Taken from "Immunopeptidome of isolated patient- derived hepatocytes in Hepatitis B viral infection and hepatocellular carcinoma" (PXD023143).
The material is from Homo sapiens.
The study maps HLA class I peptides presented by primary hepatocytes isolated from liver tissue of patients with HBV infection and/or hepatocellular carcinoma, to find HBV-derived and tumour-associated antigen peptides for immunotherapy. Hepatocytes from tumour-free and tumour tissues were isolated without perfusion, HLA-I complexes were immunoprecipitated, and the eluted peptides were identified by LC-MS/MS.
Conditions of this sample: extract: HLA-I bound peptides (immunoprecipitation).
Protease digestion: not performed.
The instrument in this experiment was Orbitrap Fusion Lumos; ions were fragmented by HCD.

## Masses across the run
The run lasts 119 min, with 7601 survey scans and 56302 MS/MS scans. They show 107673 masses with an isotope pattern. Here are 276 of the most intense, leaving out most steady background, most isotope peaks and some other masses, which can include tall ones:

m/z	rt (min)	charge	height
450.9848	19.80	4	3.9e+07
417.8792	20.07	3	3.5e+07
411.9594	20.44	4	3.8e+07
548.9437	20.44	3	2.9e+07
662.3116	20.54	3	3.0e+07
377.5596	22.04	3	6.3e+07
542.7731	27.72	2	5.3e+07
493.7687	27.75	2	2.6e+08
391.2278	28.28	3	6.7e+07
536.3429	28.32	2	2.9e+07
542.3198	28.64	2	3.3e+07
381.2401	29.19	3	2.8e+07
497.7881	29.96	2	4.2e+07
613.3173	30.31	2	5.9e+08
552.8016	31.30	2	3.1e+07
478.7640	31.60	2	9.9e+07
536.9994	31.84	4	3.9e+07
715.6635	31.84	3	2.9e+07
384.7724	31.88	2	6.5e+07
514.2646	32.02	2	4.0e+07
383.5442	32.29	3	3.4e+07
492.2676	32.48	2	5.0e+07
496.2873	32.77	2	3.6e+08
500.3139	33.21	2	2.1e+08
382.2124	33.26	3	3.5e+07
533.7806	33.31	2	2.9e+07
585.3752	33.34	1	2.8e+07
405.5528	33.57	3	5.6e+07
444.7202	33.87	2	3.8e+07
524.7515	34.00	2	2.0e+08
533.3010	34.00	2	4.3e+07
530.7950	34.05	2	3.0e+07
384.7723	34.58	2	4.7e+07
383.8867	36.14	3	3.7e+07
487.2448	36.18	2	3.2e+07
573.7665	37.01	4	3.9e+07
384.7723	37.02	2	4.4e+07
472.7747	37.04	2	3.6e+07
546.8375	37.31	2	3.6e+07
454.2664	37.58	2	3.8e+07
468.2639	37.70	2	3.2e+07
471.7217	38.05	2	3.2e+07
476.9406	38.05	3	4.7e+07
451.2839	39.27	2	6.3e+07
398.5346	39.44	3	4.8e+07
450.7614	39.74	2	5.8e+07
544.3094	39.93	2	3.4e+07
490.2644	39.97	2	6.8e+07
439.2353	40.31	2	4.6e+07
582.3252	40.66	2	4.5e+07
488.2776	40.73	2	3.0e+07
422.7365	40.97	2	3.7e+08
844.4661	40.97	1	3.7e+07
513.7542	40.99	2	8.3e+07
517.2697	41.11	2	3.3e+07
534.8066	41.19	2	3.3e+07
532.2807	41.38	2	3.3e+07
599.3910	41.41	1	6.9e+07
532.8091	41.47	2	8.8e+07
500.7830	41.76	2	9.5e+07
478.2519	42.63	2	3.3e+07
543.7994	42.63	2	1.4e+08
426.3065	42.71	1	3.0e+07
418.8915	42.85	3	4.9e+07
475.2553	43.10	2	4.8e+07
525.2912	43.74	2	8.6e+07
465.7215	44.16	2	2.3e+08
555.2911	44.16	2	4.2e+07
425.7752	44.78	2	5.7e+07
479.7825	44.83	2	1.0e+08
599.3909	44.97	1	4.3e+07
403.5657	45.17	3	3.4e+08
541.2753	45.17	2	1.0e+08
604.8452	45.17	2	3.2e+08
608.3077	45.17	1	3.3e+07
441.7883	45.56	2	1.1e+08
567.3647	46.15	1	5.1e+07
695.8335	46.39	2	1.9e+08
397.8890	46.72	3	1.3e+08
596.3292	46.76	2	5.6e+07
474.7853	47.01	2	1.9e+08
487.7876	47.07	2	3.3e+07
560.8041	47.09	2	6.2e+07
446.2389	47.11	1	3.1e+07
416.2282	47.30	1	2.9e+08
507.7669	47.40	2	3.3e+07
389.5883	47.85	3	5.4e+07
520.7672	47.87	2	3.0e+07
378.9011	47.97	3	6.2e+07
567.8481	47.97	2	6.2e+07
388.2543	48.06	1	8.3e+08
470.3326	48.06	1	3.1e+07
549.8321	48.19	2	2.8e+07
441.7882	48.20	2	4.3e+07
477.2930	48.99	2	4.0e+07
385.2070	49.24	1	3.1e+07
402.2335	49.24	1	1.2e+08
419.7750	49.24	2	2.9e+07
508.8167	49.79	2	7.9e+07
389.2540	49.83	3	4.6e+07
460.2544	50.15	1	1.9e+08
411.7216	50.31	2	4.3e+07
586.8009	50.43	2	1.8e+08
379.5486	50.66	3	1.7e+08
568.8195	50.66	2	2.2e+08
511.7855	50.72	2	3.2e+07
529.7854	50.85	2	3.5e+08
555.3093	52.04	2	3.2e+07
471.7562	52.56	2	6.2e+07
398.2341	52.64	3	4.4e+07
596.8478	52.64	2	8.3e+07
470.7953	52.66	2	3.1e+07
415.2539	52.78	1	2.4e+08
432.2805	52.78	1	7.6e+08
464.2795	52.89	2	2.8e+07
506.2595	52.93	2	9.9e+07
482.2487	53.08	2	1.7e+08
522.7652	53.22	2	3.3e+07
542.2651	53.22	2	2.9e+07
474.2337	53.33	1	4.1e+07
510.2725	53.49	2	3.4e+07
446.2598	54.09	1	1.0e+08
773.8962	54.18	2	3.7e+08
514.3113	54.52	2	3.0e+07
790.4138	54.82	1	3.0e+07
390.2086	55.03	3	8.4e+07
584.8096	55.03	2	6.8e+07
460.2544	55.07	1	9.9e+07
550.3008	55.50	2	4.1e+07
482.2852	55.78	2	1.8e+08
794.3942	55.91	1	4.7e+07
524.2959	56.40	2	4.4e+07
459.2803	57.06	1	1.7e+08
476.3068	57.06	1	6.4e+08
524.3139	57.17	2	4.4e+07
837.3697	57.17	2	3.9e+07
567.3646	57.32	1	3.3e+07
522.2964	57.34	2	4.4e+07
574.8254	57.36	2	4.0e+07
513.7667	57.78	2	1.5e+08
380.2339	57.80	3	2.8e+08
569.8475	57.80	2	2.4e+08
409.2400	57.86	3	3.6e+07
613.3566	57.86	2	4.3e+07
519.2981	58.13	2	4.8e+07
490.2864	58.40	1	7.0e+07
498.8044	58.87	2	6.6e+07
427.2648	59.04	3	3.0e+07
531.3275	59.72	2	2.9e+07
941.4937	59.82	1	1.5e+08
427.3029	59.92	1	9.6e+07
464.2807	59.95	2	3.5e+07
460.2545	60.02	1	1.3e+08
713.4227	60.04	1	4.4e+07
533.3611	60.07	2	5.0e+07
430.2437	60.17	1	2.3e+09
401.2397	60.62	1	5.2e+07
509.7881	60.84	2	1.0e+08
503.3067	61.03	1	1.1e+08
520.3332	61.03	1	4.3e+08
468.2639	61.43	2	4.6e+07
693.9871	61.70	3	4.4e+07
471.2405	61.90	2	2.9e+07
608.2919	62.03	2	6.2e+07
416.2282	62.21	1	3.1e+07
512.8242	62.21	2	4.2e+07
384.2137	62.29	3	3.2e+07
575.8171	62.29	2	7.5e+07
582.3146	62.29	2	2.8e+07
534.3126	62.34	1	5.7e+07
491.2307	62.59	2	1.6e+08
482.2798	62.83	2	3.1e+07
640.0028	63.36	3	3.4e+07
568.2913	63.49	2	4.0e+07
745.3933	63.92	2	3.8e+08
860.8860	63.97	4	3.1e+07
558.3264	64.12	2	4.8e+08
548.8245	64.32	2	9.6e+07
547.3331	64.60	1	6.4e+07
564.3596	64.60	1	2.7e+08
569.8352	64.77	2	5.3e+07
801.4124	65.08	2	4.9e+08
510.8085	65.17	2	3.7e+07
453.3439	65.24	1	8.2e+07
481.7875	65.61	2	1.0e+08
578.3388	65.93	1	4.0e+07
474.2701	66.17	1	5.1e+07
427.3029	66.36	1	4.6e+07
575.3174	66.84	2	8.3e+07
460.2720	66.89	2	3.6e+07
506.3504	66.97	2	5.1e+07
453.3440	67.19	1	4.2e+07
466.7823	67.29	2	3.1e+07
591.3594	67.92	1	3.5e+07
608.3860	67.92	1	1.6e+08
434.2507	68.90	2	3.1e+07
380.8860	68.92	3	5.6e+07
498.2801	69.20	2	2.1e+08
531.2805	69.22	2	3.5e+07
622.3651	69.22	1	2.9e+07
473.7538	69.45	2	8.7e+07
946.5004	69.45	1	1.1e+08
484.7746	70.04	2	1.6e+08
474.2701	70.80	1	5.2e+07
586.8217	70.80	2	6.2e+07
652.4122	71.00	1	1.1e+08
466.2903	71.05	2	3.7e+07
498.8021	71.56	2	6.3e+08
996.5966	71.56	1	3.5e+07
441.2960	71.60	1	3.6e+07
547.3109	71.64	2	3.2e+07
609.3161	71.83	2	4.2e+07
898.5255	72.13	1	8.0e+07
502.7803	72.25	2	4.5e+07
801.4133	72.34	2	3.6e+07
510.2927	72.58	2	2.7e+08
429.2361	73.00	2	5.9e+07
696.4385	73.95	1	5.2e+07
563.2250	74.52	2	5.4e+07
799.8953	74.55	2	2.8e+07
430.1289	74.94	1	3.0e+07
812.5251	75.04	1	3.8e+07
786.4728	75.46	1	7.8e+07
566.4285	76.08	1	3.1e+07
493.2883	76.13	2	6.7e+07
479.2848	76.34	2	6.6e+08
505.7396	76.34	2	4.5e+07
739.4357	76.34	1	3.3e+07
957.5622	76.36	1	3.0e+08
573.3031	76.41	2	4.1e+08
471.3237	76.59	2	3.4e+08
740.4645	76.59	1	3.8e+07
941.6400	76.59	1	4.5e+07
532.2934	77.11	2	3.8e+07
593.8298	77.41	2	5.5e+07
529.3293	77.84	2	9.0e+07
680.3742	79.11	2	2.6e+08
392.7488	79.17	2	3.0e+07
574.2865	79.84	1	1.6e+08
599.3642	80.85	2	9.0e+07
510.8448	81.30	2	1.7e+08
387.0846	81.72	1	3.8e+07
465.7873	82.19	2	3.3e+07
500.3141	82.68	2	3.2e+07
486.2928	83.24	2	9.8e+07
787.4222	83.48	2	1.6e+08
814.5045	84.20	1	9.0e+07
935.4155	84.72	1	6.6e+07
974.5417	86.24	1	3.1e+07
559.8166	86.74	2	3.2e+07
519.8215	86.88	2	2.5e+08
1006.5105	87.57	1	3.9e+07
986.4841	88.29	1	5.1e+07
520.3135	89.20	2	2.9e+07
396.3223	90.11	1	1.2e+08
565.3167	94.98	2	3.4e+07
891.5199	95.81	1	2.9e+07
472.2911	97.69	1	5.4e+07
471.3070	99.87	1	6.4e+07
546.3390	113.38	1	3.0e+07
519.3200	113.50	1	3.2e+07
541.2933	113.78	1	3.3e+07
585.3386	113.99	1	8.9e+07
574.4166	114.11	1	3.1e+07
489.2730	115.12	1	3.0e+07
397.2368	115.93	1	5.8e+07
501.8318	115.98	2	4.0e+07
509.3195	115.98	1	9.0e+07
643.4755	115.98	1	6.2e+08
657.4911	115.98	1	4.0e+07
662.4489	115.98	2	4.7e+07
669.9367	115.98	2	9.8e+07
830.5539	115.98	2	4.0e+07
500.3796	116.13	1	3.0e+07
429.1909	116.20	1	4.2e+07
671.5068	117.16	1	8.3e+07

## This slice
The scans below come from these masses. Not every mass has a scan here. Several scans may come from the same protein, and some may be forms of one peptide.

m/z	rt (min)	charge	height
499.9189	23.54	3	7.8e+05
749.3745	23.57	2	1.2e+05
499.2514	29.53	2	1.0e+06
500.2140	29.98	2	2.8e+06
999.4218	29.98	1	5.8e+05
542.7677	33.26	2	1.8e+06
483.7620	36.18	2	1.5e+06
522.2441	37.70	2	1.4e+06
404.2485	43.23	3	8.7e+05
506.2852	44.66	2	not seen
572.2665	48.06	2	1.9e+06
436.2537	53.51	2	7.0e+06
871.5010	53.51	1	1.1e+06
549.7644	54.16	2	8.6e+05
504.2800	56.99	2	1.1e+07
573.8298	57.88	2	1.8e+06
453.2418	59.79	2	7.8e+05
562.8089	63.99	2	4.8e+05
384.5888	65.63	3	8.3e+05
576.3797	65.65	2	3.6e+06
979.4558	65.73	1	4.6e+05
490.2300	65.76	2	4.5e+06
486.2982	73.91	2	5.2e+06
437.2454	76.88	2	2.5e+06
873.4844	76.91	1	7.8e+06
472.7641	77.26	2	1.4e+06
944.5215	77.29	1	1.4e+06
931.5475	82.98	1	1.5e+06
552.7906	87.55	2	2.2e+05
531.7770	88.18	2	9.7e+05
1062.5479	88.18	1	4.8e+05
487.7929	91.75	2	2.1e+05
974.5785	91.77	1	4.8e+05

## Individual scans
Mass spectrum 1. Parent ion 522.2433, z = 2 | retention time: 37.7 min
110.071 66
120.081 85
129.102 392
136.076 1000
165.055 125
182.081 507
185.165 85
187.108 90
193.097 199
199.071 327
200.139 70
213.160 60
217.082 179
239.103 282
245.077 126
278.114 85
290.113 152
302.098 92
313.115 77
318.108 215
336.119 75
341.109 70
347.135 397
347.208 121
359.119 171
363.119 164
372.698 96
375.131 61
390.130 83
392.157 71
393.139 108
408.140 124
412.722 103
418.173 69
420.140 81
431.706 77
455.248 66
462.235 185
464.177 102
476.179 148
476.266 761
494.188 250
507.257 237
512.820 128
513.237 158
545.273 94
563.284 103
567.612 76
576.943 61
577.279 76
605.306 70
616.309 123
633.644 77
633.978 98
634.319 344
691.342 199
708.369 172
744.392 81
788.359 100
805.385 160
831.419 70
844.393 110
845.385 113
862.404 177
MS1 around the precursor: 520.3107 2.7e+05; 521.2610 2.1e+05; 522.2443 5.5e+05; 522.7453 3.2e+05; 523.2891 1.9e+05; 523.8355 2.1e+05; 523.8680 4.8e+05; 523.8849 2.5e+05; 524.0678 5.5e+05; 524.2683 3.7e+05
Ion assignments:
| m/z | ion |
|---|---|
| 182.08 | y1 |
| 239.10 | y2 |
| 200.14 | b2 |
| 347.21 | b3 |
| 462.24 | b4 |
| 563.28 | b5 |
| 634.32 | b6 |
| 691.34 | b7 |
| 805.39 | b8 |
| 862.40 | b9 |
| 431.71 | b9 2+ |
| 336.12 | y3-NH3 |
| 392.16 | y4-H2O |
| 393.14 | y4-NH3 |
| 464.18 | y5-NH3 |
| 545.27 | b5-H2O |
| 616.31 | b6-H2O |
| 788.36 | b8-NH3 |
| 844.39 | b9-H2O |
| 845.39 | b9-NH3 |
| 513.24 | p-H2O 2+ |
| 199.07 | int. DT-H2O |
| 217.08 | int. DT |
| 120.08 | F immonium |
| 136.08 | Y immonium |
Ranked matches: {"KAFDTAGNGY": 0.99}
Protein: Fatty acid synthase (FASN, P49327)

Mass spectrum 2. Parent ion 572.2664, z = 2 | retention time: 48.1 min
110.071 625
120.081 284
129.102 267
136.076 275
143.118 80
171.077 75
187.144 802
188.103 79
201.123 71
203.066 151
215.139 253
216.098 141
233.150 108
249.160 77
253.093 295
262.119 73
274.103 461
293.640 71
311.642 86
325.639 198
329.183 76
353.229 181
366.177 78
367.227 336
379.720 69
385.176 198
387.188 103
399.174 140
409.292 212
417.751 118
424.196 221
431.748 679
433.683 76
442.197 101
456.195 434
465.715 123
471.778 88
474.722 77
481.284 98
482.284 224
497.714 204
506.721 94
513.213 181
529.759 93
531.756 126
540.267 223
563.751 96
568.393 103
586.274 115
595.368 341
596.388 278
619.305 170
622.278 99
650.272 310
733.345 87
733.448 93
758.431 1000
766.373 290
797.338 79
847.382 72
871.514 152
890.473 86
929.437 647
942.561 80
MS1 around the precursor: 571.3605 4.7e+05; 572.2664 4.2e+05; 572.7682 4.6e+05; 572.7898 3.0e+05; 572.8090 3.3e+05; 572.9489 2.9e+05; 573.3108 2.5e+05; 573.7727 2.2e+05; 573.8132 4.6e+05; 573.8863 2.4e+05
Ion assignments:
| m/z | ion |
|---|---|
| 233.15 | y2 |
| 253.09 | b2 |
| 366.18 | b3 |
| 513.21 | b4 |
| 650.27 | b5 |
| 325.64 | b5 2+ |
| 797.34 | b6 |
| 399.17 | b6 2+ |
| 456.20 | b7 2+ |
| 506.72 | b8 2+ |
| 215.14 | y2-H2O |
| 329.18 | y3-H2O |
| 586.27 | b5-CH4SO |
| 733.35 | b6-CH4SO |
| 847.38 | b7-CH4SO |
| 497.71 | b8-H2O 2+ |
| 622.28 | a5 |
| 540.27 | p-CH4SO 2+ |
| 563.75 | p-NH3 2+ |
| 110.07 | H immonium |
| 120.08 | F immonium |
Ranked matches: {"HDLM(+15.99)HFNTL": 0.99}
Protein: Cytosolic phospholipase A2 (PLA2G4A, P47712)

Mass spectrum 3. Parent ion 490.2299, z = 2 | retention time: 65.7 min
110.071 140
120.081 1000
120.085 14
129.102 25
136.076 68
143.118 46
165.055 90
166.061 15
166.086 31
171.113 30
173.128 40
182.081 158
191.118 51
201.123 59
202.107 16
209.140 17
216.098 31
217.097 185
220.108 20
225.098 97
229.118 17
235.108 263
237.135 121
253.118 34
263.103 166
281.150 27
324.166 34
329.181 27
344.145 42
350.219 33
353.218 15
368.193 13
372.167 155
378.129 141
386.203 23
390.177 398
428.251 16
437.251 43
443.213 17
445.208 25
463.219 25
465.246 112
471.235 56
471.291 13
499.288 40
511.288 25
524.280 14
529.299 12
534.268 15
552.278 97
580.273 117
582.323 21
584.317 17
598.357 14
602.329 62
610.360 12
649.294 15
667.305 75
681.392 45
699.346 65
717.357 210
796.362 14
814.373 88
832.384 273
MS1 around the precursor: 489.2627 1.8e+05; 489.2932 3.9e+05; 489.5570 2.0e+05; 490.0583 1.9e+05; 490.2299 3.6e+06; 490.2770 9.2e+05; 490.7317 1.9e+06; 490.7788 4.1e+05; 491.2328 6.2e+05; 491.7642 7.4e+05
Ion assignments:
| m/z | ion |
|---|---|
| 166.09 | y1 |
| 253.12 | y2 |
| 390.18 | y3 |
| 602.33 | y5 |
| 717.36 | y6 |
| 832.38 | y7 |
| 263.10 | b2 |
| 378.13 | b3 |
| 814.37 | b7 |
| 372.17 | y3-H2O |
| 471.24 | y4-H2O |
| 584.32 | y5-H2O |
| 699.35 | y6-H2O |
| 796.36 | b7-H2O |
| 235.11 | a2 |
| 201.12 | int. DI-CO |
| 209.14 | int. VH-CO |
| 225.10 | int. HS |
| 229.12 | int. DI |
| 237.14 | int. VH |
| 324.17 | int. VHS |
| 344.15 | int. DDI |
| 350.22 | int. IVH |
| 437.25 | int. IVHS |
| 443.21 | int. DDIV |
| 465.25 | int. DIVH |
| 110.07 | H immonium |
| 120.08 | F immonium |
Ranked matches: {"FDDIVHSF": 0.99}
Protein: Fatty acid synthase (FASN, P49327)

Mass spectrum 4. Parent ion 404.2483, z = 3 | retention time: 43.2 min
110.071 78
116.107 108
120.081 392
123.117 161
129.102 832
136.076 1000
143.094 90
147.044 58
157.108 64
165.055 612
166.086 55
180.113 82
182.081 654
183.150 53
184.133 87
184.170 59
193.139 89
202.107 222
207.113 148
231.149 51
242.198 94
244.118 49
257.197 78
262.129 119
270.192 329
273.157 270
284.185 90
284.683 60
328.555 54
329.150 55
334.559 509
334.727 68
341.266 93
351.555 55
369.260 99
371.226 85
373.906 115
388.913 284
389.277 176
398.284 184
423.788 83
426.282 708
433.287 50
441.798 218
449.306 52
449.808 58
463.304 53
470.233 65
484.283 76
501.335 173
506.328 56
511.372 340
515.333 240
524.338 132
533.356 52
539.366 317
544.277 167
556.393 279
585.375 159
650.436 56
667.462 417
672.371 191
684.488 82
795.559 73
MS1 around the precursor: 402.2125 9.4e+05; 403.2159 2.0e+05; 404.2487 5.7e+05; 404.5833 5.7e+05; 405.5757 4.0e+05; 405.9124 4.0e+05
Ion assignments:
| m/z | ion |
|---|---|
| 182.08 | y1 |
| 329.15 | y2 |
| 544.28 | y4 |
| 672.37 | y5 |
| 270.19 | b2 |
| 369.26 | b3 |
| 426.28 | b4 |
| 539.37 | b5 |
| 667.46 | b6 |
| 795.56 | b7 |
| 398.28 | b7 2+ |
| 441.80 | b8 2+ |
| 515.33 | b9 2+ |
| 650.44 | b6-NH3 |
| 389.28 | b7-H2O 2+ |
| 433.29 | b8-NH3 2+ |
| 506.33 | b9-H2O 2+ |
| 242.20 | a2 |
| 341.27 | a3 |
| 511.37 | a5 |
| 257.20 | int. KK |
| 120.08 | F immonium |
| 136.08 | Y immonium |
Ranked matches: {"RLVGLKKSFY": 0.99}
Protein: Fatty acid synthase (FASN, P49327)

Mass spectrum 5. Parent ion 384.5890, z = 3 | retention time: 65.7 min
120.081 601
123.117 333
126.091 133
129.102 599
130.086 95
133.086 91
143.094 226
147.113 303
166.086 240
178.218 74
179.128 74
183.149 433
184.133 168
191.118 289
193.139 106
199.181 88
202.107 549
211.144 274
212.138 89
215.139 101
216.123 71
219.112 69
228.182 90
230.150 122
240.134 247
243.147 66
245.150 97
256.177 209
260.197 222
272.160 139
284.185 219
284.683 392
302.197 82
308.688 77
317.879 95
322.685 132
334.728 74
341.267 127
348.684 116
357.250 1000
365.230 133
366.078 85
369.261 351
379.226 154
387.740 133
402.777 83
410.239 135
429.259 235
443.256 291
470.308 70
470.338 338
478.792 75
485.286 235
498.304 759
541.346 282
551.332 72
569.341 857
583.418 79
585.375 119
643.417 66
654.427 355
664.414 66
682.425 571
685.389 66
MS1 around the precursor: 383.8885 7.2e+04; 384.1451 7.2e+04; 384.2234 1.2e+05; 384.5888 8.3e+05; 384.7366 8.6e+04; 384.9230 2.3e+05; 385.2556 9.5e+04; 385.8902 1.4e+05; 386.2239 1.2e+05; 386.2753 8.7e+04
Ion assignments:
| m/z | ion |
|---|---|
| 147.11 | y1 |
| 260.20 | y2 |
| 357.25 | y3 |
| 179.13 | y3 2+ |
| 470.34 | y4 |
| 583.42 | y5 |
| 256.18 | b2 |
| 369.26 | b3 |
| 498.30 | b4 |
| 569.34 | b5 |
| 682.43 | b6 |
| 129.10 | y1-H2O |
| 130.09 | y1-NH3 |
| 120.08 | b2-NH3 2+ |
| 551.33 | b5-H2O |
| 664.41 | b6-H2O |
| 228.18 | a2 |
| 341.27 | a3 |
| 470.31 | a4 |
| 541.35 | a5 |
| 654.43 | a6 |
| 183.15 | int. LP-CO |
| 211.14 | int. LP |
Ranked matches: {"RVLEALLPLK": 0.99}
Protein: Fatty acid synthase (FASN, P49327)

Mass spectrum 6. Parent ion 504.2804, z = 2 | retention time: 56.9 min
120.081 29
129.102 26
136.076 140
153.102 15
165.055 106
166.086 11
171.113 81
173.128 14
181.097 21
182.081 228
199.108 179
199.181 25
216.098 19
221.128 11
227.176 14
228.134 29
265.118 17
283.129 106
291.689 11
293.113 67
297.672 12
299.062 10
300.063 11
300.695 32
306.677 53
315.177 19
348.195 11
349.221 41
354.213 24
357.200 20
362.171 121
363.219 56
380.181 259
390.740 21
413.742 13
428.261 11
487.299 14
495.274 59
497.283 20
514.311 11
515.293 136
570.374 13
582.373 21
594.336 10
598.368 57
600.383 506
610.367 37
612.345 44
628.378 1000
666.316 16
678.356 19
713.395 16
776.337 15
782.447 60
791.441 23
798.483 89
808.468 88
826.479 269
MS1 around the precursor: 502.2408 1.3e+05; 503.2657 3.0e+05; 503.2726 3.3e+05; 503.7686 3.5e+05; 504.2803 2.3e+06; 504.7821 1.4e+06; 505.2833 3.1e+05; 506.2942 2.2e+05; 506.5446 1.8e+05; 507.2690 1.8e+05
Ion assignments:
| m/z | ion |
|---|---|
| 182.08 | y1 |
| 283.13 | y2 |
| 380.18 | y3 |
| 315.18 | b3 |
| 428.26 | b4 |
| 515.29 | b5 |
| 628.38 | b6 |
| 363.22 | b7 2+ |
| 826.48 | b8 |
| 413.74 | b8 2+ |
| 265.12 | y2-H2O |
| 362.17 | y3-H2O |
| 497.28 | b5-H2O |
| 610.37 | b6-H2O |
| 354.21 | b7-H2O 2+ |
| 808.47 | b8-H2O |
| 487.30 | a5 |
| 600.38 | a6 |
| 798.48 | a8 |
| 495.27 | p-H2O 2+ |
| 171.11 | int. PT-CO |
| 181.10 | int. PT-H2O |
| 199.11 | int. PT |
| 136.08 | Y immonium |
Ranked matches: {"ASRLSIPTY": 0.99}
Protein: Fatty acid synthase (FASN, P49327)

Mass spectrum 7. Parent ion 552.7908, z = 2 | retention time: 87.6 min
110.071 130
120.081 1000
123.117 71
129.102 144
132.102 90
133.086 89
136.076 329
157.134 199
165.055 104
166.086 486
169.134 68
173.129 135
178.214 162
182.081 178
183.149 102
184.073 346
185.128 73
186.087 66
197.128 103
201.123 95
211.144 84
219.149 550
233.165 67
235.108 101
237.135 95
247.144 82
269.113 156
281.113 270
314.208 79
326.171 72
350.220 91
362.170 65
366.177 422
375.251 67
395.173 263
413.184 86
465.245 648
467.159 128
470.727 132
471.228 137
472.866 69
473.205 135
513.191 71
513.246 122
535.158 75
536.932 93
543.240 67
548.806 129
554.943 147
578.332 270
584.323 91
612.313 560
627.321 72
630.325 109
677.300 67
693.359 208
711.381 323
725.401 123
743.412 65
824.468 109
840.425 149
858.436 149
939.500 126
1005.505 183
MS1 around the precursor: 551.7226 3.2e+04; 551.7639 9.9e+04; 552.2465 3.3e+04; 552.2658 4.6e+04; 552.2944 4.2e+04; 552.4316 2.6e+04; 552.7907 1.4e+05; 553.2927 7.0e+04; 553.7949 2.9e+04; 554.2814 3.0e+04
Ion assignments:
| m/z | ion |
|---|---|
| 166.09 | y1 |
| 281.11 | y2 |
| 630.33 | y5 |
| 743.41 | y6 |
| 858.44 | y7 |
| 1005.51 | y8 |
| 247.14 | b2 |
| 362.17 | b3 |
| 612.31 | b5 |
| 711.38 | b6 |
| 824.47 | b7 |
| 939.50 | b8 |
| 725.40 | y6-H2O |
| 840.43 | y7-H2O |
| 219.15 | a2 |
| 584.32 | a5 |
| 237.14 | int. HV |
| 350.22 | int. IHV |
| 366.18 | int. DIH |
| 465.25 | int. DIHV |
| 513.25 | int. FDIH |
| 110.07 | H immonium |
| 120.08 | F immonium |
Ranked matches: {"VFDIHVIDF": 0.99}
Protein: Peptidyl-prolyl cis-trans isomerase FKBP9 (FKBP9, O95302)

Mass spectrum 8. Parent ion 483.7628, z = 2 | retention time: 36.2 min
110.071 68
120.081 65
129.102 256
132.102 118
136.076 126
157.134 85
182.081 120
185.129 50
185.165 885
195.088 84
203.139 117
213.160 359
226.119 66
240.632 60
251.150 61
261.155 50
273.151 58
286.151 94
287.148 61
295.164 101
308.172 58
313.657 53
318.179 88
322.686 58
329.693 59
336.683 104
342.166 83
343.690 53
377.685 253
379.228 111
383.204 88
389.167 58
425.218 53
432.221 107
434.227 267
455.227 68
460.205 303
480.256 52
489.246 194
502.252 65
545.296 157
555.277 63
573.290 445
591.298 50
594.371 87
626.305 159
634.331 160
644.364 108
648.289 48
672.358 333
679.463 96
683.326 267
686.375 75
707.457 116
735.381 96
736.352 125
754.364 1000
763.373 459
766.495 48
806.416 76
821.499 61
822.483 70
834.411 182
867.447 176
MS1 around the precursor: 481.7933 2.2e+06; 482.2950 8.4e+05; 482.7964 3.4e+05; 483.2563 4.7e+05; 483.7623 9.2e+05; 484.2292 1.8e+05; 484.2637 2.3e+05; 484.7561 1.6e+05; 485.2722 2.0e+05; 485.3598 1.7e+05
Ion assignments:
| m/z | ion |
|---|---|
| 182.08 | y1 |
| 295.16 | y2 |
| 432.22 | y3 |
| 489.25 | y4 |
| 626.31 | y5 |
| 313.66 | y5 2+ |
| 683.33 | y6 |
| 342.17 | y6 2+ |
| 754.36 | y7 |
| 377.69 | y7 2+ |
| 867.45 | y8 |
| 434.23 | y8 2+ |
| 213.16 | b2 |
| 672.36 | b7 |
| 336.68 | b7 2+ |
| 185.17 | a2 |
| 644.36 | a7 |
| 157.13 | int. LA-CO |
| 185.13 | int. LA |
| 195.09 | int. GH |
| 251.15 | int. HL |
| 308.17 | int. GHL |
| 389.17 | int. GHGH |
| 110.07 | H immonium |
| 136.08 | Y immonium |
Ranked matches: {"VLAGHGHLY": 0.99}
Protein: Fatty acid synthase (FASN, P49327)
Another precursor seems to contribute: REPPPGEAI, charge 2, m/z 483.26; its peaks: y1 132.10, y2 203.14, b2 286.15, b3 383.20, b4 480.26, b6 634.33, b7 763.37, b8 834.41

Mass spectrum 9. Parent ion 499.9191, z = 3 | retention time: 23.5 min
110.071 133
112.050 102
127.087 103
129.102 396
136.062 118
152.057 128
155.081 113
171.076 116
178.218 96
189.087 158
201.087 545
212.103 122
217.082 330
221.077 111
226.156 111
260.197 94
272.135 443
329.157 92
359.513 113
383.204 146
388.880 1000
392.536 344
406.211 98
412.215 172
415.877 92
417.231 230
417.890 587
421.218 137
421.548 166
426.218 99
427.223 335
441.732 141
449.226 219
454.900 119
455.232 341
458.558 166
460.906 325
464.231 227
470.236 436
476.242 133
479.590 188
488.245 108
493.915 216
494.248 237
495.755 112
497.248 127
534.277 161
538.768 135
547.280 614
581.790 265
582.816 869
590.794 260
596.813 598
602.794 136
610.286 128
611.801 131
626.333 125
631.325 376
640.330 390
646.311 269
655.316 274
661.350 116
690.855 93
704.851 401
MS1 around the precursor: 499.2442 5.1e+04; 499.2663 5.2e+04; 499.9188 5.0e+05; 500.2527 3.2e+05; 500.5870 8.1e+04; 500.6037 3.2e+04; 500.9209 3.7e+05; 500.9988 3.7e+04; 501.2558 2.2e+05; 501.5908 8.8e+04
Ion assignments:
| m/z | ion |
|---|---|
| 272.14 | b2 |
| 329.16 | b5 2+ |
| 441.73 | b7 2+ |
| 547.28 | b9 2+ |
| 596.81 | b10 2+ |
| 640.33 | b11 2+ |
| 704.85 | b12 2+ |
| 201.09 | y2-H2O |
| 412.22 | y8-H2O 2+ |
| 538.77 | b9-NH3 2+ |
| 631.33 | b11-H2O 2+ |
| 493.92 | p-H2O 3+ |
| 494.25 | p-NH3 3+ |
Ranked matches: {"DRRDNPKPNVSEA": 0.99}
Protein: Alpha-ketoglutarate dehydrogenase component 4 (KGD4, P82909)

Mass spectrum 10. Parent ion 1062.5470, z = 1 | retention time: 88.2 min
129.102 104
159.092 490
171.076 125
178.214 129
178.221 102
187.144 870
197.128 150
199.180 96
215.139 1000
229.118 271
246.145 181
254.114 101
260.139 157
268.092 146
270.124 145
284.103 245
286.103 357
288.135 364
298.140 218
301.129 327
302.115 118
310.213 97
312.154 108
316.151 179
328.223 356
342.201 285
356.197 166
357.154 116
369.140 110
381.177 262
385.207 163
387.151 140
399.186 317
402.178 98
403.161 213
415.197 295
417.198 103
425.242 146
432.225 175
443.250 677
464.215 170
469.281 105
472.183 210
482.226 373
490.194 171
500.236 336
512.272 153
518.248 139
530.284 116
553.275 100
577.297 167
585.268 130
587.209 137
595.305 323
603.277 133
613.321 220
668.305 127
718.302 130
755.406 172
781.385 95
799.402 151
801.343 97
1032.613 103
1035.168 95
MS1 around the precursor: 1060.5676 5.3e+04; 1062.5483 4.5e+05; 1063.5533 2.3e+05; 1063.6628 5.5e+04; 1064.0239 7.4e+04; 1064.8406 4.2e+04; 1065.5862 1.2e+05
Ion assignments:
| m/z | ion |
|---|---|
| 246.15 | y2 |
| 432.23 | y3 |
| 215.14 | b2 |
| 328.22 | b3 |
| 443.25 | b4 |
| 530.28 | b5 |
| 603.28 | y5-NH3 |
| 718.30 | y6-NH3 |
| 425.24 | b4-H2O |
| 512.27 | b5-H2O |
| 613.32 | b6-H2O |
| 799.40 | b7-H2O |
| 187.14 | a2 |
| 298.14 | int. LDS-H2O |
| 316.15 | int. LDS |
| 342.20 | int. LLD |
| 402.18 | int. TWN |
| 417.20 | int. LDST |
| 490.19 | int. DSTW |
| 159.09 | W immonium |
Ranked matches: {"TLLDSTWNL": 0.99}
Protein: Peptidyl-prolyl cis-trans isomerase FKBP9 (FKBP9, O95302)

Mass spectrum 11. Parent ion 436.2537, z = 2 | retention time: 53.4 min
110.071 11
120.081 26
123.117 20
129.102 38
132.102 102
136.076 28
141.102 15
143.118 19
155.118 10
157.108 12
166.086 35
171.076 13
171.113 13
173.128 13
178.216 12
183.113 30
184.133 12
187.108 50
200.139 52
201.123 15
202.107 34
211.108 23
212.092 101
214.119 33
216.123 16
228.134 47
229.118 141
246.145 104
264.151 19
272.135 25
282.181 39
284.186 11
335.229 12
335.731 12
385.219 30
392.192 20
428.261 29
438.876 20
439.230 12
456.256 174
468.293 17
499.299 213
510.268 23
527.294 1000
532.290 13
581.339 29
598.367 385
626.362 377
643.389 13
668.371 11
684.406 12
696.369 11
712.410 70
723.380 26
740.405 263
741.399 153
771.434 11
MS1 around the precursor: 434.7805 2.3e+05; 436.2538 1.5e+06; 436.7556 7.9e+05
Ion assignments:
| m/z | ion |
|---|---|
| 132.10 | y1 |
| 246.15 | y2 |
| 272.14 | b2 |
| 385.22 | b3 |
| 456.26 | b4 |
| 527.29 | b5 |
| 264.15 | b5 2+ |
| 626.36 | b6 |
| 740.41 | b7 |
| 228.13 | y2-H2O |
| 229.12 | y2-NH3 |
| 439.23 | b4-NH3 |
| 510.27 | b5-NH3 |
| 723.38 | b7-NH3 |
| 428.26 | a4 |
| 499.30 | a5 |
| 598.37 | a6 |
| 712.41 | a7 |
| 143.12 | int. AV-CO |
| 171.11 | int. AV |
| 214.12 | int. VN |
Ranked matches: {"RDLAAVNL": 0.99}
Protein: Fatty acid synthase (FASN, P49327)

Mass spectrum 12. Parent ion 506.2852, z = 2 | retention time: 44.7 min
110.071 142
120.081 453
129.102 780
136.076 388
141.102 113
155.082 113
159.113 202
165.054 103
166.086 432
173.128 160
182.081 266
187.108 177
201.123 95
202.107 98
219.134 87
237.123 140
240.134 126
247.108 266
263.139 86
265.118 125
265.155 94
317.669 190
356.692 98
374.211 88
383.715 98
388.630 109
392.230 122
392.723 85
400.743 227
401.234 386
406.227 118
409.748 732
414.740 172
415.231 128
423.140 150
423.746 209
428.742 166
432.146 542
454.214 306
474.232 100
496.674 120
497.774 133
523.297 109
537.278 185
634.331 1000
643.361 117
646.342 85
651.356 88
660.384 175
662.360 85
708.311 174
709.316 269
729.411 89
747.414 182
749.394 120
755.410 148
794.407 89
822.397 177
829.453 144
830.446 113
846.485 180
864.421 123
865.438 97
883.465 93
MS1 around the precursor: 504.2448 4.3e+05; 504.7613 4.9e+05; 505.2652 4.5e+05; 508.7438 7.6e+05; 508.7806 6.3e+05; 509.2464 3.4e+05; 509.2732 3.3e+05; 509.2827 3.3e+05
Ion assignments:
| m/z | ion |
|---|---|
| 166.09 | y1 |
| 265.16 | y2 |
| 755.41 | y6 |
| 883.47 | y7 |
| 660.38 | b5 |
| 747.41 | b6 |
| 374.21 | b6 2+ |
| 846.49 | b7 |
| 423.75 | b7 2+ |
| 240.13 | b2-NH3 |
| 643.36 | b5-NH3 |
| 729.41 | b6-H2O |
| 829.45 | b7-NH3 |
| 414.74 | b7-H2O 2+ |
| 415.23 | b7-NH3 2+ |
| 497.77 | p-NH3 2+ |
| 120.08 | F immonium |
Ranked matches: {"KQKFQSVF": 0.99}
Protein: Complement C1q subcomponent subunit C (C1QC, P02747)

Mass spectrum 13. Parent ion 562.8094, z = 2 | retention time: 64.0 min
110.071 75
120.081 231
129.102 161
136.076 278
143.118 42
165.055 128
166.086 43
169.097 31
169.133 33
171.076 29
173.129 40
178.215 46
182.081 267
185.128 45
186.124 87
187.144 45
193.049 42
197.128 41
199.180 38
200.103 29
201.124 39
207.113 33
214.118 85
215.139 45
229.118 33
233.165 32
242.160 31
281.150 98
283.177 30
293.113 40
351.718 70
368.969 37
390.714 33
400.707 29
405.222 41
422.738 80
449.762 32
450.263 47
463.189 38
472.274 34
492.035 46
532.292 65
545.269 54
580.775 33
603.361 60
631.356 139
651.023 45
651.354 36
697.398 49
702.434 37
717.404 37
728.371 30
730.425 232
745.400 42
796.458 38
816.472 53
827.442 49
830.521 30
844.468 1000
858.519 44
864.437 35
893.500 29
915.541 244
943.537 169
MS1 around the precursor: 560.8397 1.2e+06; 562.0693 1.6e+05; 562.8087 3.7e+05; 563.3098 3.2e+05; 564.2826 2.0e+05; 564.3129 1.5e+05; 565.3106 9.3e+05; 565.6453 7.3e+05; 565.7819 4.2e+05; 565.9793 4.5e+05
Ion assignments:
| m/z | ion |
|---|---|
| 182.08 | y1 |
| 281.15 | y2 |
| 532.29 | b4 |
| 631.36 | b5 |
| 730.43 | b6 |
| 844.47 | b7 |
| 422.74 | b7 2+ |
| 943.54 | b8 |
| 472.27 | b8 2+ |
| 827.44 | b7-NH3 |
| 233.17 | a2 |
| 603.36 | a5 |
| 702.43 | a6 |
| 816.47 | a7 |
| 915.54 | a8 |
| 186.12 | int. VN-CO |
| 214.12 | int. VN |
| 120.08 | F immonium |
| 136.08 | Y immonium |
Ranked matches: {"FLRDVVNVY": 0.99}
Protein: UDP-N-acetylhexosamine pyrophosphorylase (UAP1, Q16222)

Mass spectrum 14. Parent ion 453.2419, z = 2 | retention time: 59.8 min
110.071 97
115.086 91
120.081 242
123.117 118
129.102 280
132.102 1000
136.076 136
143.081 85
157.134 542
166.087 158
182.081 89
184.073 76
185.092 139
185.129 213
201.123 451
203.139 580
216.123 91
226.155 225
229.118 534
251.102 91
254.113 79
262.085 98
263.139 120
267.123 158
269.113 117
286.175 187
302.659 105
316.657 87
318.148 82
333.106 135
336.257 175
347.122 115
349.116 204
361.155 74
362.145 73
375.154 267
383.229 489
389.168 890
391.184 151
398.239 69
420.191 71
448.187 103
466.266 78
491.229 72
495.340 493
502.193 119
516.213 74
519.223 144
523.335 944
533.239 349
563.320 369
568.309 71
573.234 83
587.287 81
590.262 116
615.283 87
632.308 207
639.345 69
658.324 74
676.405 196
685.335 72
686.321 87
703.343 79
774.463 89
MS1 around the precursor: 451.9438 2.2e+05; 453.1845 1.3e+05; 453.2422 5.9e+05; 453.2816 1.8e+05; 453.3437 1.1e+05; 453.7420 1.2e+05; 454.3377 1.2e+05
Ion assignments:
| m/z | ion |
|---|---|
| 132.10 | y1 |
| 203.14 | y2 |
| 533.24 | b4 |
| 267.12 | b4 2+ |
| 632.31 | b5 |
| 316.66 | b5 2+ |
| 703.34 | b6 |
| 185.13 | y2-H2O |
| 516.21 | b4-NH3 |
| 568.31 | b5-CH4SO |
| 615.28 | b5-NH3 |
| 639.35 | b6-CH4SO |
| 685.34 | b6-H2O |
| 686.32 | b6-NH3 |
Ranked matches: {"KEM(+15.99)QVAAL": 0.55, "ALSNM(+15.99)VAAL": 0.25}

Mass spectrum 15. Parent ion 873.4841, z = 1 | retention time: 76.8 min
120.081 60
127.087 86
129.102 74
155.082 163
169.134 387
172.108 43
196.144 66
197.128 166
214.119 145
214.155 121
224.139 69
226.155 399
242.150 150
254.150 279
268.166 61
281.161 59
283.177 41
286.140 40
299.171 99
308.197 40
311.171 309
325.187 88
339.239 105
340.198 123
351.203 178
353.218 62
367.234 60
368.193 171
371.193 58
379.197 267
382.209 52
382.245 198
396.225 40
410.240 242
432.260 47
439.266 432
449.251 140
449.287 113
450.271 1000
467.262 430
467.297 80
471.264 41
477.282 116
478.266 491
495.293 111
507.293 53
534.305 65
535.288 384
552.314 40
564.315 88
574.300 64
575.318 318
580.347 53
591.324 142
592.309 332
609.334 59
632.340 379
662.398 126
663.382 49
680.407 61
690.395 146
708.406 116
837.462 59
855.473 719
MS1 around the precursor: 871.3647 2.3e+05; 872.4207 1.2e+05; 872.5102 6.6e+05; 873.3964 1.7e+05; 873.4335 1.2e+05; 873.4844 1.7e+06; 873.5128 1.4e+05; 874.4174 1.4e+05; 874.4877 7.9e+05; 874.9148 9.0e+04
Ion assignments:
| m/z | ion |
|---|---|
| 379.20 | y4 |
| 478.27 | y5 |
| 575.32 | y6 |
| 632.34 | y7 |
| 242.15 | b2 |
| 299.17 | b3 |
| 396.23 | b4 |
| 495.29 | b5 |
| 552.31 | b6 |
| 609.33 | b7 |
| 708.41 | b8 |
| 477.28 | b5-H2O |
| 534.31 | b6-H2O |
| 535.29 | b6-NH3 |
| 591.32 | b7-H2O |
| 592.31 | b7-NH3 |
| 690.40 | b8-H2O |
| 214.16 | a2 |
| 467.30 | a5 |
| 680.41 | a8 |
| 855.47 | p-H2O |
| 214.12 | int. VGG |
| 254.15 | int. GPV |
| 268.17 | int. LGP |
| 311.17 | int. GPVG |
| 367.23 | int. LGPV |
| 410.24 | int. PVGGV |
| 120.08 | F immonium |
Ranked matches: {"QLGPVGGVF": 0.99}
Protein: Fatty acid synthase (FASN, P49327)

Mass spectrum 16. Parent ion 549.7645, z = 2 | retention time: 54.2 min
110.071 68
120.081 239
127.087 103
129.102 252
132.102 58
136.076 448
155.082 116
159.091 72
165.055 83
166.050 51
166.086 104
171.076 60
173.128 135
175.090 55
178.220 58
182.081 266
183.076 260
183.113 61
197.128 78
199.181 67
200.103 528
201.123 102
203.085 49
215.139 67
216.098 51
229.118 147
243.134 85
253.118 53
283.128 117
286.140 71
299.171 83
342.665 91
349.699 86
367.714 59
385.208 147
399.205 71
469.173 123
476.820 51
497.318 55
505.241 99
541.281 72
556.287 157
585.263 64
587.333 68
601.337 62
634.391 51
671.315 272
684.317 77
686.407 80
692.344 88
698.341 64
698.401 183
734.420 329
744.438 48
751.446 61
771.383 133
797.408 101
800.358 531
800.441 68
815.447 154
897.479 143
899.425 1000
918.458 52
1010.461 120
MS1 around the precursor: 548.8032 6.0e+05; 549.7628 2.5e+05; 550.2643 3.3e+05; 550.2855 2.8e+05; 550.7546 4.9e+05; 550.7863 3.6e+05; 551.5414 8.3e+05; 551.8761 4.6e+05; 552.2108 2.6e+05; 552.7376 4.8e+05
Ion assignments:
| m/z | ion |
|---|---|
| 182.08 | y1 |
| 556.29 | y4 |
| 671.32 | y5 |
| 800.36 | y6 |
| 899.43 | y7 |
| 200.10 | b2 |
| 299.17 | b3 |
| 1010.46 | y8-NH3 |
| 505.24 | y8-H2O 2+ |
| 183.08 | b2-NH3 |
| 201.12 | int. VE-CO |
| 229.12 | int. VE |
| 120.08 | F immonium |
| 136.08 | Y immonium |
Ranked matches: {"AQVEDAFRY": 0.99}
Protein: Fatty acid synthase (FASN, P49327)

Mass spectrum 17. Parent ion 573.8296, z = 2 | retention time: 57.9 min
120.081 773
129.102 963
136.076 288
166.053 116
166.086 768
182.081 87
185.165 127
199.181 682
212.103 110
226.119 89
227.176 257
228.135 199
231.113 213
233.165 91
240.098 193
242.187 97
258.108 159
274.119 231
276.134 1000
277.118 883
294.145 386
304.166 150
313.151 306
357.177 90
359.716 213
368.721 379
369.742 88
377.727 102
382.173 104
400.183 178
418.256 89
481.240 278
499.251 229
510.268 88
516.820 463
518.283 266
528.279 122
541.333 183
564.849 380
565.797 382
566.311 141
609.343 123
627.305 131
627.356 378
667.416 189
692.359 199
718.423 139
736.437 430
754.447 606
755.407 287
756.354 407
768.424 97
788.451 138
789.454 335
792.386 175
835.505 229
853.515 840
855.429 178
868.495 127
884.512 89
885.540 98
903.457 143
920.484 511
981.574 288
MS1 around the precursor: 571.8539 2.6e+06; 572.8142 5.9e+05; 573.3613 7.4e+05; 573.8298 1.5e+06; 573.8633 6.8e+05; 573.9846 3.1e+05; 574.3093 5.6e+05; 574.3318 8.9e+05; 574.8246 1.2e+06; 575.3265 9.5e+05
Ion assignments:
| m/z | ion |
|---|---|
| 166.09 | y1 |
| 294.15 | y2 |
| 792.39 | y7 |
| 920.48 | y8 |
| 227.18 | b2 |
| 667.42 | b6 |
| 754.45 | b7 |
| 377.73 | b7 2+ |
| 853.52 | b8 |
| 981.57 | b9 |
| 276.13 | y2-H2O |
| 277.12 | y2-NH3 |
| 903.46 | y8-NH3 |
| 736.44 | b7-H2O |
| 368.72 | b7-H2O 2+ |
| 835.51 | b8-H2O |
| 418.26 | b8-H2O 2+ |
| 199.18 | a2 |
| 212.10 | int. PN |
| 228.14 | int. VQ |
| 242.19 | int. LK |
| 313.15 | int. PNT |
| 400.18 | int. PNTS |
| 499.25 | int. PNTSV |
| 120.08 | F immonium |
Ranked matches: {"LLKPNTSVQF": 0.99}
Protein: Fatty acid synthase (FASN, P49327)

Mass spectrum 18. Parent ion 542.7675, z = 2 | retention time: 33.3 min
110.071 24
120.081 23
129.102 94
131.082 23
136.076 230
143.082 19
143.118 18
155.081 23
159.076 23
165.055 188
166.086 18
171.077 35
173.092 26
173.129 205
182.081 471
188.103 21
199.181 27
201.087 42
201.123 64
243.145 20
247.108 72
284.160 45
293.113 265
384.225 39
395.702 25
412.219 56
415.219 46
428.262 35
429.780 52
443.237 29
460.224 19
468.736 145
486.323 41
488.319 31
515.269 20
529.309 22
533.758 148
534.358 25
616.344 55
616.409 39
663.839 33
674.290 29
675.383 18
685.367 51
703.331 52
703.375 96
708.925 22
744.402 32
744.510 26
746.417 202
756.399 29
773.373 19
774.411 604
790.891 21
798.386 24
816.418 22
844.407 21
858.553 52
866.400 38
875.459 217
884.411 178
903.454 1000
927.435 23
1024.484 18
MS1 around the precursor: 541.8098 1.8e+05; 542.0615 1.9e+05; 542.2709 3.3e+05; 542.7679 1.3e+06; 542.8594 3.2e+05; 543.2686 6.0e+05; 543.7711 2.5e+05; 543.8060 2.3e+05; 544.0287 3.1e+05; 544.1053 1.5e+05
Ion assignments:
| m/z | ion |
|---|---|
| 182.08 | y1 |
| 884.41 | y8 |
| 201.12 | b2 |
| 428.26 | b4 |
| 529.31 | b5 |
| 616.34 | b6 |
| 703.38 | b7 |
| 774.41 | b8 |
| 903.45 | b9 |
| 293.11 | y2-H2O |
| 866.40 | y8-H2O |
| 685.37 | b7-H2O |
| 756.40 | b8-H2O |
| 173.13 | a2 |
| 675.38 | a7 |
| 746.42 | a8 |
| 875.46 | a9 |
| 533.76 | p-H2O 2+ |
| 131.08 | int. SA-CO |
| 159.08 | int. SA |
| 173.09 | int. AE-CO |
| 201.09 | int. AE |
| 136.08 | Y immonium |
Ranked matches: {"SLARTSSAEY": 0.99}
Protein: Fatty acid synthase (FASN, P49327)

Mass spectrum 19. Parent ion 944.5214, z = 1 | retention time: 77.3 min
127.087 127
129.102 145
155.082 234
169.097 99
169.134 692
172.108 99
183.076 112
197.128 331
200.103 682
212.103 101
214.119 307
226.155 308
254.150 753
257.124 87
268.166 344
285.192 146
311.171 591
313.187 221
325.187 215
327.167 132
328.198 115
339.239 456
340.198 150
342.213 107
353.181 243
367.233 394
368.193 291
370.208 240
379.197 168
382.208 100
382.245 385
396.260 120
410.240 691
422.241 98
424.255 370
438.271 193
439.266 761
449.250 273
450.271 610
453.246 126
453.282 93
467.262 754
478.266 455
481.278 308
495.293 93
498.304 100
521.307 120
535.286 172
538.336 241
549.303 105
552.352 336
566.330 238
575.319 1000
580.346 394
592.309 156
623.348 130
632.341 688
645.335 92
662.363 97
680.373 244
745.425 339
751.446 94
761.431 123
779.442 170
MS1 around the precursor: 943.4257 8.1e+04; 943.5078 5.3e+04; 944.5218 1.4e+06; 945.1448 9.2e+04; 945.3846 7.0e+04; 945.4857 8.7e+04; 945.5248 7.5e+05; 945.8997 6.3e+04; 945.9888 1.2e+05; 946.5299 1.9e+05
Relative to scan 15, this peptide measures about 71.04 Da heavier. The peaks in common include scan 15's y4, y5, y6 and y7. Shifted by that mass: that scan's b2 to 313.19 (b3 here), b3 to 370.21 (b4 here), b4 to 467.26 (b5 here), b5 to 566.33 (b6 here), b6 to 623.35 (b7 here).
Ion assignments:
| m/z | ion |
|---|---|
| 379.20 | y4 |
| 478.27 | y5 |
| 575.32 | y6 |
| 632.34 | y7 |
| 745.43 | y8 |
| 200.10 | b2 |
| 313.19 | b3 |
| 370.21 | b4 |
| 467.26 | b5 |
| 566.33 | b6 |
| 623.35 | b7 |
| 680.37 | b8 |
| 779.44 | b9 |
| 449.25 | b5-H2O |
| 549.30 | b6-NH3 |
| 662.36 | b8-H2O |
| 761.43 | b9-H2O |
| 172.11 | a2 |
| 285.19 | a3 |
| 342.21 | a4 |
| 439.27 | a5 |
| 538.34 | a6 |
| 751.45 | a9 |
| 214.12 | int. VGG |
| 254.15 | int. GPV |
| 268.17 | int. LGP |
| 311.17 | int. GPVG |
| 367.23 | int. LGPV |
| 410.24 | int. PVGGV |
Ranked matches: {"AQLGPVGGVF": 0.99}
Protein: Fatty acid synthase (FASN, P49327)

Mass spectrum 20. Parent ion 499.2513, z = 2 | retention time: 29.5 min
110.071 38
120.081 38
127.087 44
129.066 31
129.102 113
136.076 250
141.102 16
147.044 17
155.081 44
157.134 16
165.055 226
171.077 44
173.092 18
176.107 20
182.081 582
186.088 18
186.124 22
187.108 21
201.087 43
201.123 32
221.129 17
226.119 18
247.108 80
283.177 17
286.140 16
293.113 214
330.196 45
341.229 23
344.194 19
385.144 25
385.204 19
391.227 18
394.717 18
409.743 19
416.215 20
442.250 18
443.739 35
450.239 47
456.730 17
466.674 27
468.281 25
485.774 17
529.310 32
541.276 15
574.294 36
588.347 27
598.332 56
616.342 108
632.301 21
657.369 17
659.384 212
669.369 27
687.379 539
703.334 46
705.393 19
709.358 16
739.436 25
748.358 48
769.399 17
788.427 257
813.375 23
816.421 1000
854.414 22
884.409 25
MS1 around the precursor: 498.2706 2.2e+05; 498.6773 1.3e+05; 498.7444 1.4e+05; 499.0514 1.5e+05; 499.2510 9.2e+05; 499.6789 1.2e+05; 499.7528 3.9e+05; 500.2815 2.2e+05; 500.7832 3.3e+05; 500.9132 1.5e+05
Against scan 18, the neutral mass is about 87.03 Da lighter. Shared peaks include scan 18's y1 and y8. Shifted by that mass: that scan's b4 to 341.23 (b3 here), b6 to 529.31 (b5 here), b7 to 616.34 (b6 here), b8 to 687.38 (b7 here), b9 to 816.42 (b8 here).
Ion assignments:
| m/z | ion |
|---|---|
| 182.08 | y1 |
| 813.38 | y7 |
| 884.41 | y8 |
| 341.23 | b3 |
| 529.31 | b5 |
| 616.34 | b6 |
| 687.38 | b7 |
| 344.19 | b7 2+ |
| 816.42 | b8 |
| 293.11 | y2-H2O |
| 598.33 | b6-H2O |
| 669.37 | b7-H2O |
| 157.13 | a2 |
| 588.35 | a6 |
| 659.38 | a7 |
| 788.43 | a8 |
| 173.09 | int. AE-CO |
| 201.09 | int. AE |
| 136.08 | Y immonium |
Ranked matches: {"LARTSSAEY": 0.99}
Protein: Fatty acid synthase (FASN, P49327)

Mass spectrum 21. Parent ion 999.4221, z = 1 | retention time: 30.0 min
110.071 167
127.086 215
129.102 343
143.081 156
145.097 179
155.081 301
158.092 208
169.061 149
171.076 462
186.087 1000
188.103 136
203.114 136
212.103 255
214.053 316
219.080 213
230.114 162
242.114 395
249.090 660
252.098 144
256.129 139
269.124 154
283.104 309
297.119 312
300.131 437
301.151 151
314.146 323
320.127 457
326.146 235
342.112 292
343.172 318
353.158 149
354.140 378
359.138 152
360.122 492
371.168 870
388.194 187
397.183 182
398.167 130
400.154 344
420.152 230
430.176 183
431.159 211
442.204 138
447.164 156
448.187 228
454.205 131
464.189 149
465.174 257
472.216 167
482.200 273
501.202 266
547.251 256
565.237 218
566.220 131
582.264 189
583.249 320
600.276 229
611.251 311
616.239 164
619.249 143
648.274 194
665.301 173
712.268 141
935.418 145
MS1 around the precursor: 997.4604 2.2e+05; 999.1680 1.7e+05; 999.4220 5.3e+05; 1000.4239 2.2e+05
Ion assignments:
| m/z | ion |
|---|---|
| 400.15 | y3 |
| 501.20 | y4 |
| 186.09 | b2 |
| 300.13 | b3 |
| 371.17 | b4 |
| 600.28 | b6 |
| 611.25 | y5-H2O |
| 353.16 | b4-H2O |
| 354.14 | b4-NH3 |
| 482.20 | b5-NH3 |
| 582.26 | b6-H2O |
| 583.25 | b6-NH3 |
| 158.09 | a2 |
| 343.17 | a4 |
| 935.42 | p-CH4SO |
| 301.15 | int. AQT |
| 314.15 | int. QNA |
| 320.13 | int. TM(+15.99)A |
| 442.20 | int. QNAQ |
| 448.19 | int. AQTM(+15.99) |
Ranked matches: {"GQNAQTM(+15.99)AY": 0.99}
Protein: Cold shock domain-containing protein E1 (CSDE1, O75534)

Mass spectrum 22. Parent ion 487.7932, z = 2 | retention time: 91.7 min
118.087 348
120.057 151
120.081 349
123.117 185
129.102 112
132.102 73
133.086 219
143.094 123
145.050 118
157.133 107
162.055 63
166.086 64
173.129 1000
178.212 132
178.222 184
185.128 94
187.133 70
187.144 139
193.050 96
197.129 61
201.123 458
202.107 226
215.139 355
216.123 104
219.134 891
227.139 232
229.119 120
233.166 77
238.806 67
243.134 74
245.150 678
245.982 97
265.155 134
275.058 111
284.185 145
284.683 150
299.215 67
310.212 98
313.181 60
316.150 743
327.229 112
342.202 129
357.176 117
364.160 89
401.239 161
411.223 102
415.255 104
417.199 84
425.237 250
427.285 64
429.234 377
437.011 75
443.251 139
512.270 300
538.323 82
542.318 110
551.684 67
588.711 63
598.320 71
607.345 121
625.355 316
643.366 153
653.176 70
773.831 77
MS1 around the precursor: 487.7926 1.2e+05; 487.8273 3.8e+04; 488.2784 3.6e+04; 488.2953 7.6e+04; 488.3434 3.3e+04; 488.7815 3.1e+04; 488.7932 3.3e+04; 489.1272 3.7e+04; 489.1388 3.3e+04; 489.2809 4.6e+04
Ion assignments:
| m/z | ion |
|---|---|
| 118.09 | y1 |
| 219.13 | y2 |
| 201.12 | b2 |
| 316.15 | b3 |
| 429.23 | b4 |
| 542.32 | b5 |
| 643.37 | b6 |
| 415.26 | y4-H2O |
| 411.22 | b4-H2O |
| 625.36 | b6-H2O |
| 173.13 | a2 |
| 401.24 | a4 |
| 342.20 | int. LDI |
| 443.25 | int. DIIT |
Ranked matches: {"SLDIITITV": 0.99}
Protein: Polyamine-transporting ATPase 13A3 (ATP13A3, Q9H7F0)

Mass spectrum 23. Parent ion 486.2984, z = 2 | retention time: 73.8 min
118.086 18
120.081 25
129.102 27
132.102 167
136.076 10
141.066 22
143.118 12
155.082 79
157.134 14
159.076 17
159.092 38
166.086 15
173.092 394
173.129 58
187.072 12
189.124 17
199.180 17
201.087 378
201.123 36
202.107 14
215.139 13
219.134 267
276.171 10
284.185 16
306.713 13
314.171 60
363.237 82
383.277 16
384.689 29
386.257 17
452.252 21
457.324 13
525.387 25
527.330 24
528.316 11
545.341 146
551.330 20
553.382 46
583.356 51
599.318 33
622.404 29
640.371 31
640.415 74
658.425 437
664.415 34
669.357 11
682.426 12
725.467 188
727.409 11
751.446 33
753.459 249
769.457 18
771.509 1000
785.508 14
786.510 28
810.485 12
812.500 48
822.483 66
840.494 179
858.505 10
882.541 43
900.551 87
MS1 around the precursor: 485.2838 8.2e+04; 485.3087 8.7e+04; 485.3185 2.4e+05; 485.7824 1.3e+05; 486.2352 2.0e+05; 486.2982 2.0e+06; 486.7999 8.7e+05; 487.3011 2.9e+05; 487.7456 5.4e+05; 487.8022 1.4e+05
Ion assignments:
| m/z | ion |
|---|---|
| 132.10 | y1 |
| 219.13 | y2 |
| 545.34 | y5 |
| 658.43 | y6 |
| 771.51 | y7 |
| 386.26 | y7 2+ |
| 900.55 | y8 |
| 201.09 | b2 |
| 314.17 | b3 |
| 583.36 | b5 |
| 753.46 | b7 |
| 840.49 | b8 |
| 201.12 | y2-H2O |
| 527.33 | y5-H2O |
| 528.32 | y5-NH3 |
| 640.42 | y6-H2O |
| 882.54 | y8-H2O |
| 822.48 | b8-H2O |
| 173.09 | a2 |
| 725.47 | a7 |
| 812.50 | a8 |
| 383.28 | int. LLR |
Ranked matches: {"AELLRGLSL": 0.99}
Protein: F-box/LRR-repeat protein 5 (FBXL5, Q9UKA1)

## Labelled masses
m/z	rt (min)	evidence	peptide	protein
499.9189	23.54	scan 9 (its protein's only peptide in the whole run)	DRRDNPKPNVSEA	KGD4 (rests on one peptide)
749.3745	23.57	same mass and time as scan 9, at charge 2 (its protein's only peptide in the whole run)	DRRDNPKPNVSEA	KGD4 (rests on one peptide)
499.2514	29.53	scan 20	LARTSSAEY	FASN
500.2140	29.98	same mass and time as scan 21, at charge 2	GQNAQTM(+15.99)AY	CSDE1
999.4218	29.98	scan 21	GQNAQTM(+15.99)AY	CSDE1
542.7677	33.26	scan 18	SLARTSSAEY	FASN
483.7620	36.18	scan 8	VLAGHGHLY	FASN
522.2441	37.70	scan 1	KAFDTAGNGY	FASN
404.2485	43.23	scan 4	RLVGLKKSFY	FASN
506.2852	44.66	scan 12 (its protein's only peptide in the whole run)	KQKFQSVF	C1QC (rests on one peptide)
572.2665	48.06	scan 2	HDLM(+15.99)HFNTL	PLA2G4A
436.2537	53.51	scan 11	RDLAAVNL	FASN
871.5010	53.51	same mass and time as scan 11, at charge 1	RDLAAVNL	FASN
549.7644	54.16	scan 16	AQVEDAFRY	FASN
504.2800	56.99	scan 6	ASRLSIPTY	FASN
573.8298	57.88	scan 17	LLKPNTSVQF	FASN
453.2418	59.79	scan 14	KEM(+15.99)QVAAL (uncertain)	-
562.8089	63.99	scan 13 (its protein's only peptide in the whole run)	FLRDVVNVY	UAP1 (rests on one peptide)
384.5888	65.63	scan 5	RVLEALLPLK	FASN
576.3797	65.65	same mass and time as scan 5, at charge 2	RVLEALLPLK	FASN
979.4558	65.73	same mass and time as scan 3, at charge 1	FDDIVHSF	FASN
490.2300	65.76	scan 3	FDDIVHSF	FASN
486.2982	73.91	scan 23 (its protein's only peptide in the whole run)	AELLRGLSL	FBXL5 (rests on one peptide)
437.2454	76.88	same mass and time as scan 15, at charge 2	QLGPVGGVF	FASN
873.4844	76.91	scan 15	QLGPVGGVF	FASN
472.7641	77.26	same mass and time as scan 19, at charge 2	AQLGPVGGVF	FASN
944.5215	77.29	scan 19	AQLGPVGGVF	FASN
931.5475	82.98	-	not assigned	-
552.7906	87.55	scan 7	VFDIHVIDF	FKBP9
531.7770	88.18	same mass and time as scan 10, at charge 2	TLLDSTWNL	FKBP9
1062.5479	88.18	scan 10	TLLDSTWNL	FKBP9
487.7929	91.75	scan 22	SLDIITITV	ATP13A3
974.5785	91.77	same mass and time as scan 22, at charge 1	SLDIITITV	ATP13A3

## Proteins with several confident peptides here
- Scans 1, 3, 4, 5, 6, 8, 11, 15, 16, 17, 18, 19 and 20: 13 peptides of Fatty acid synthase (FASN, P49327). These scans cover residues 191-200, 213-222, 546-553, 725-734, 1245-1253, 1387-1396, 1834-1842, 1960-1969, 2138-2145, 2261-2269 and 2382-2391 of its 2511 residues.
- Scans 7 and 10: 2 peptides of Peptidyl-prolyl cis-trans isomerase FKBP9 (FKBP9, O95302). These scans cover residues 356-364 and 404-412 of its 570 residues.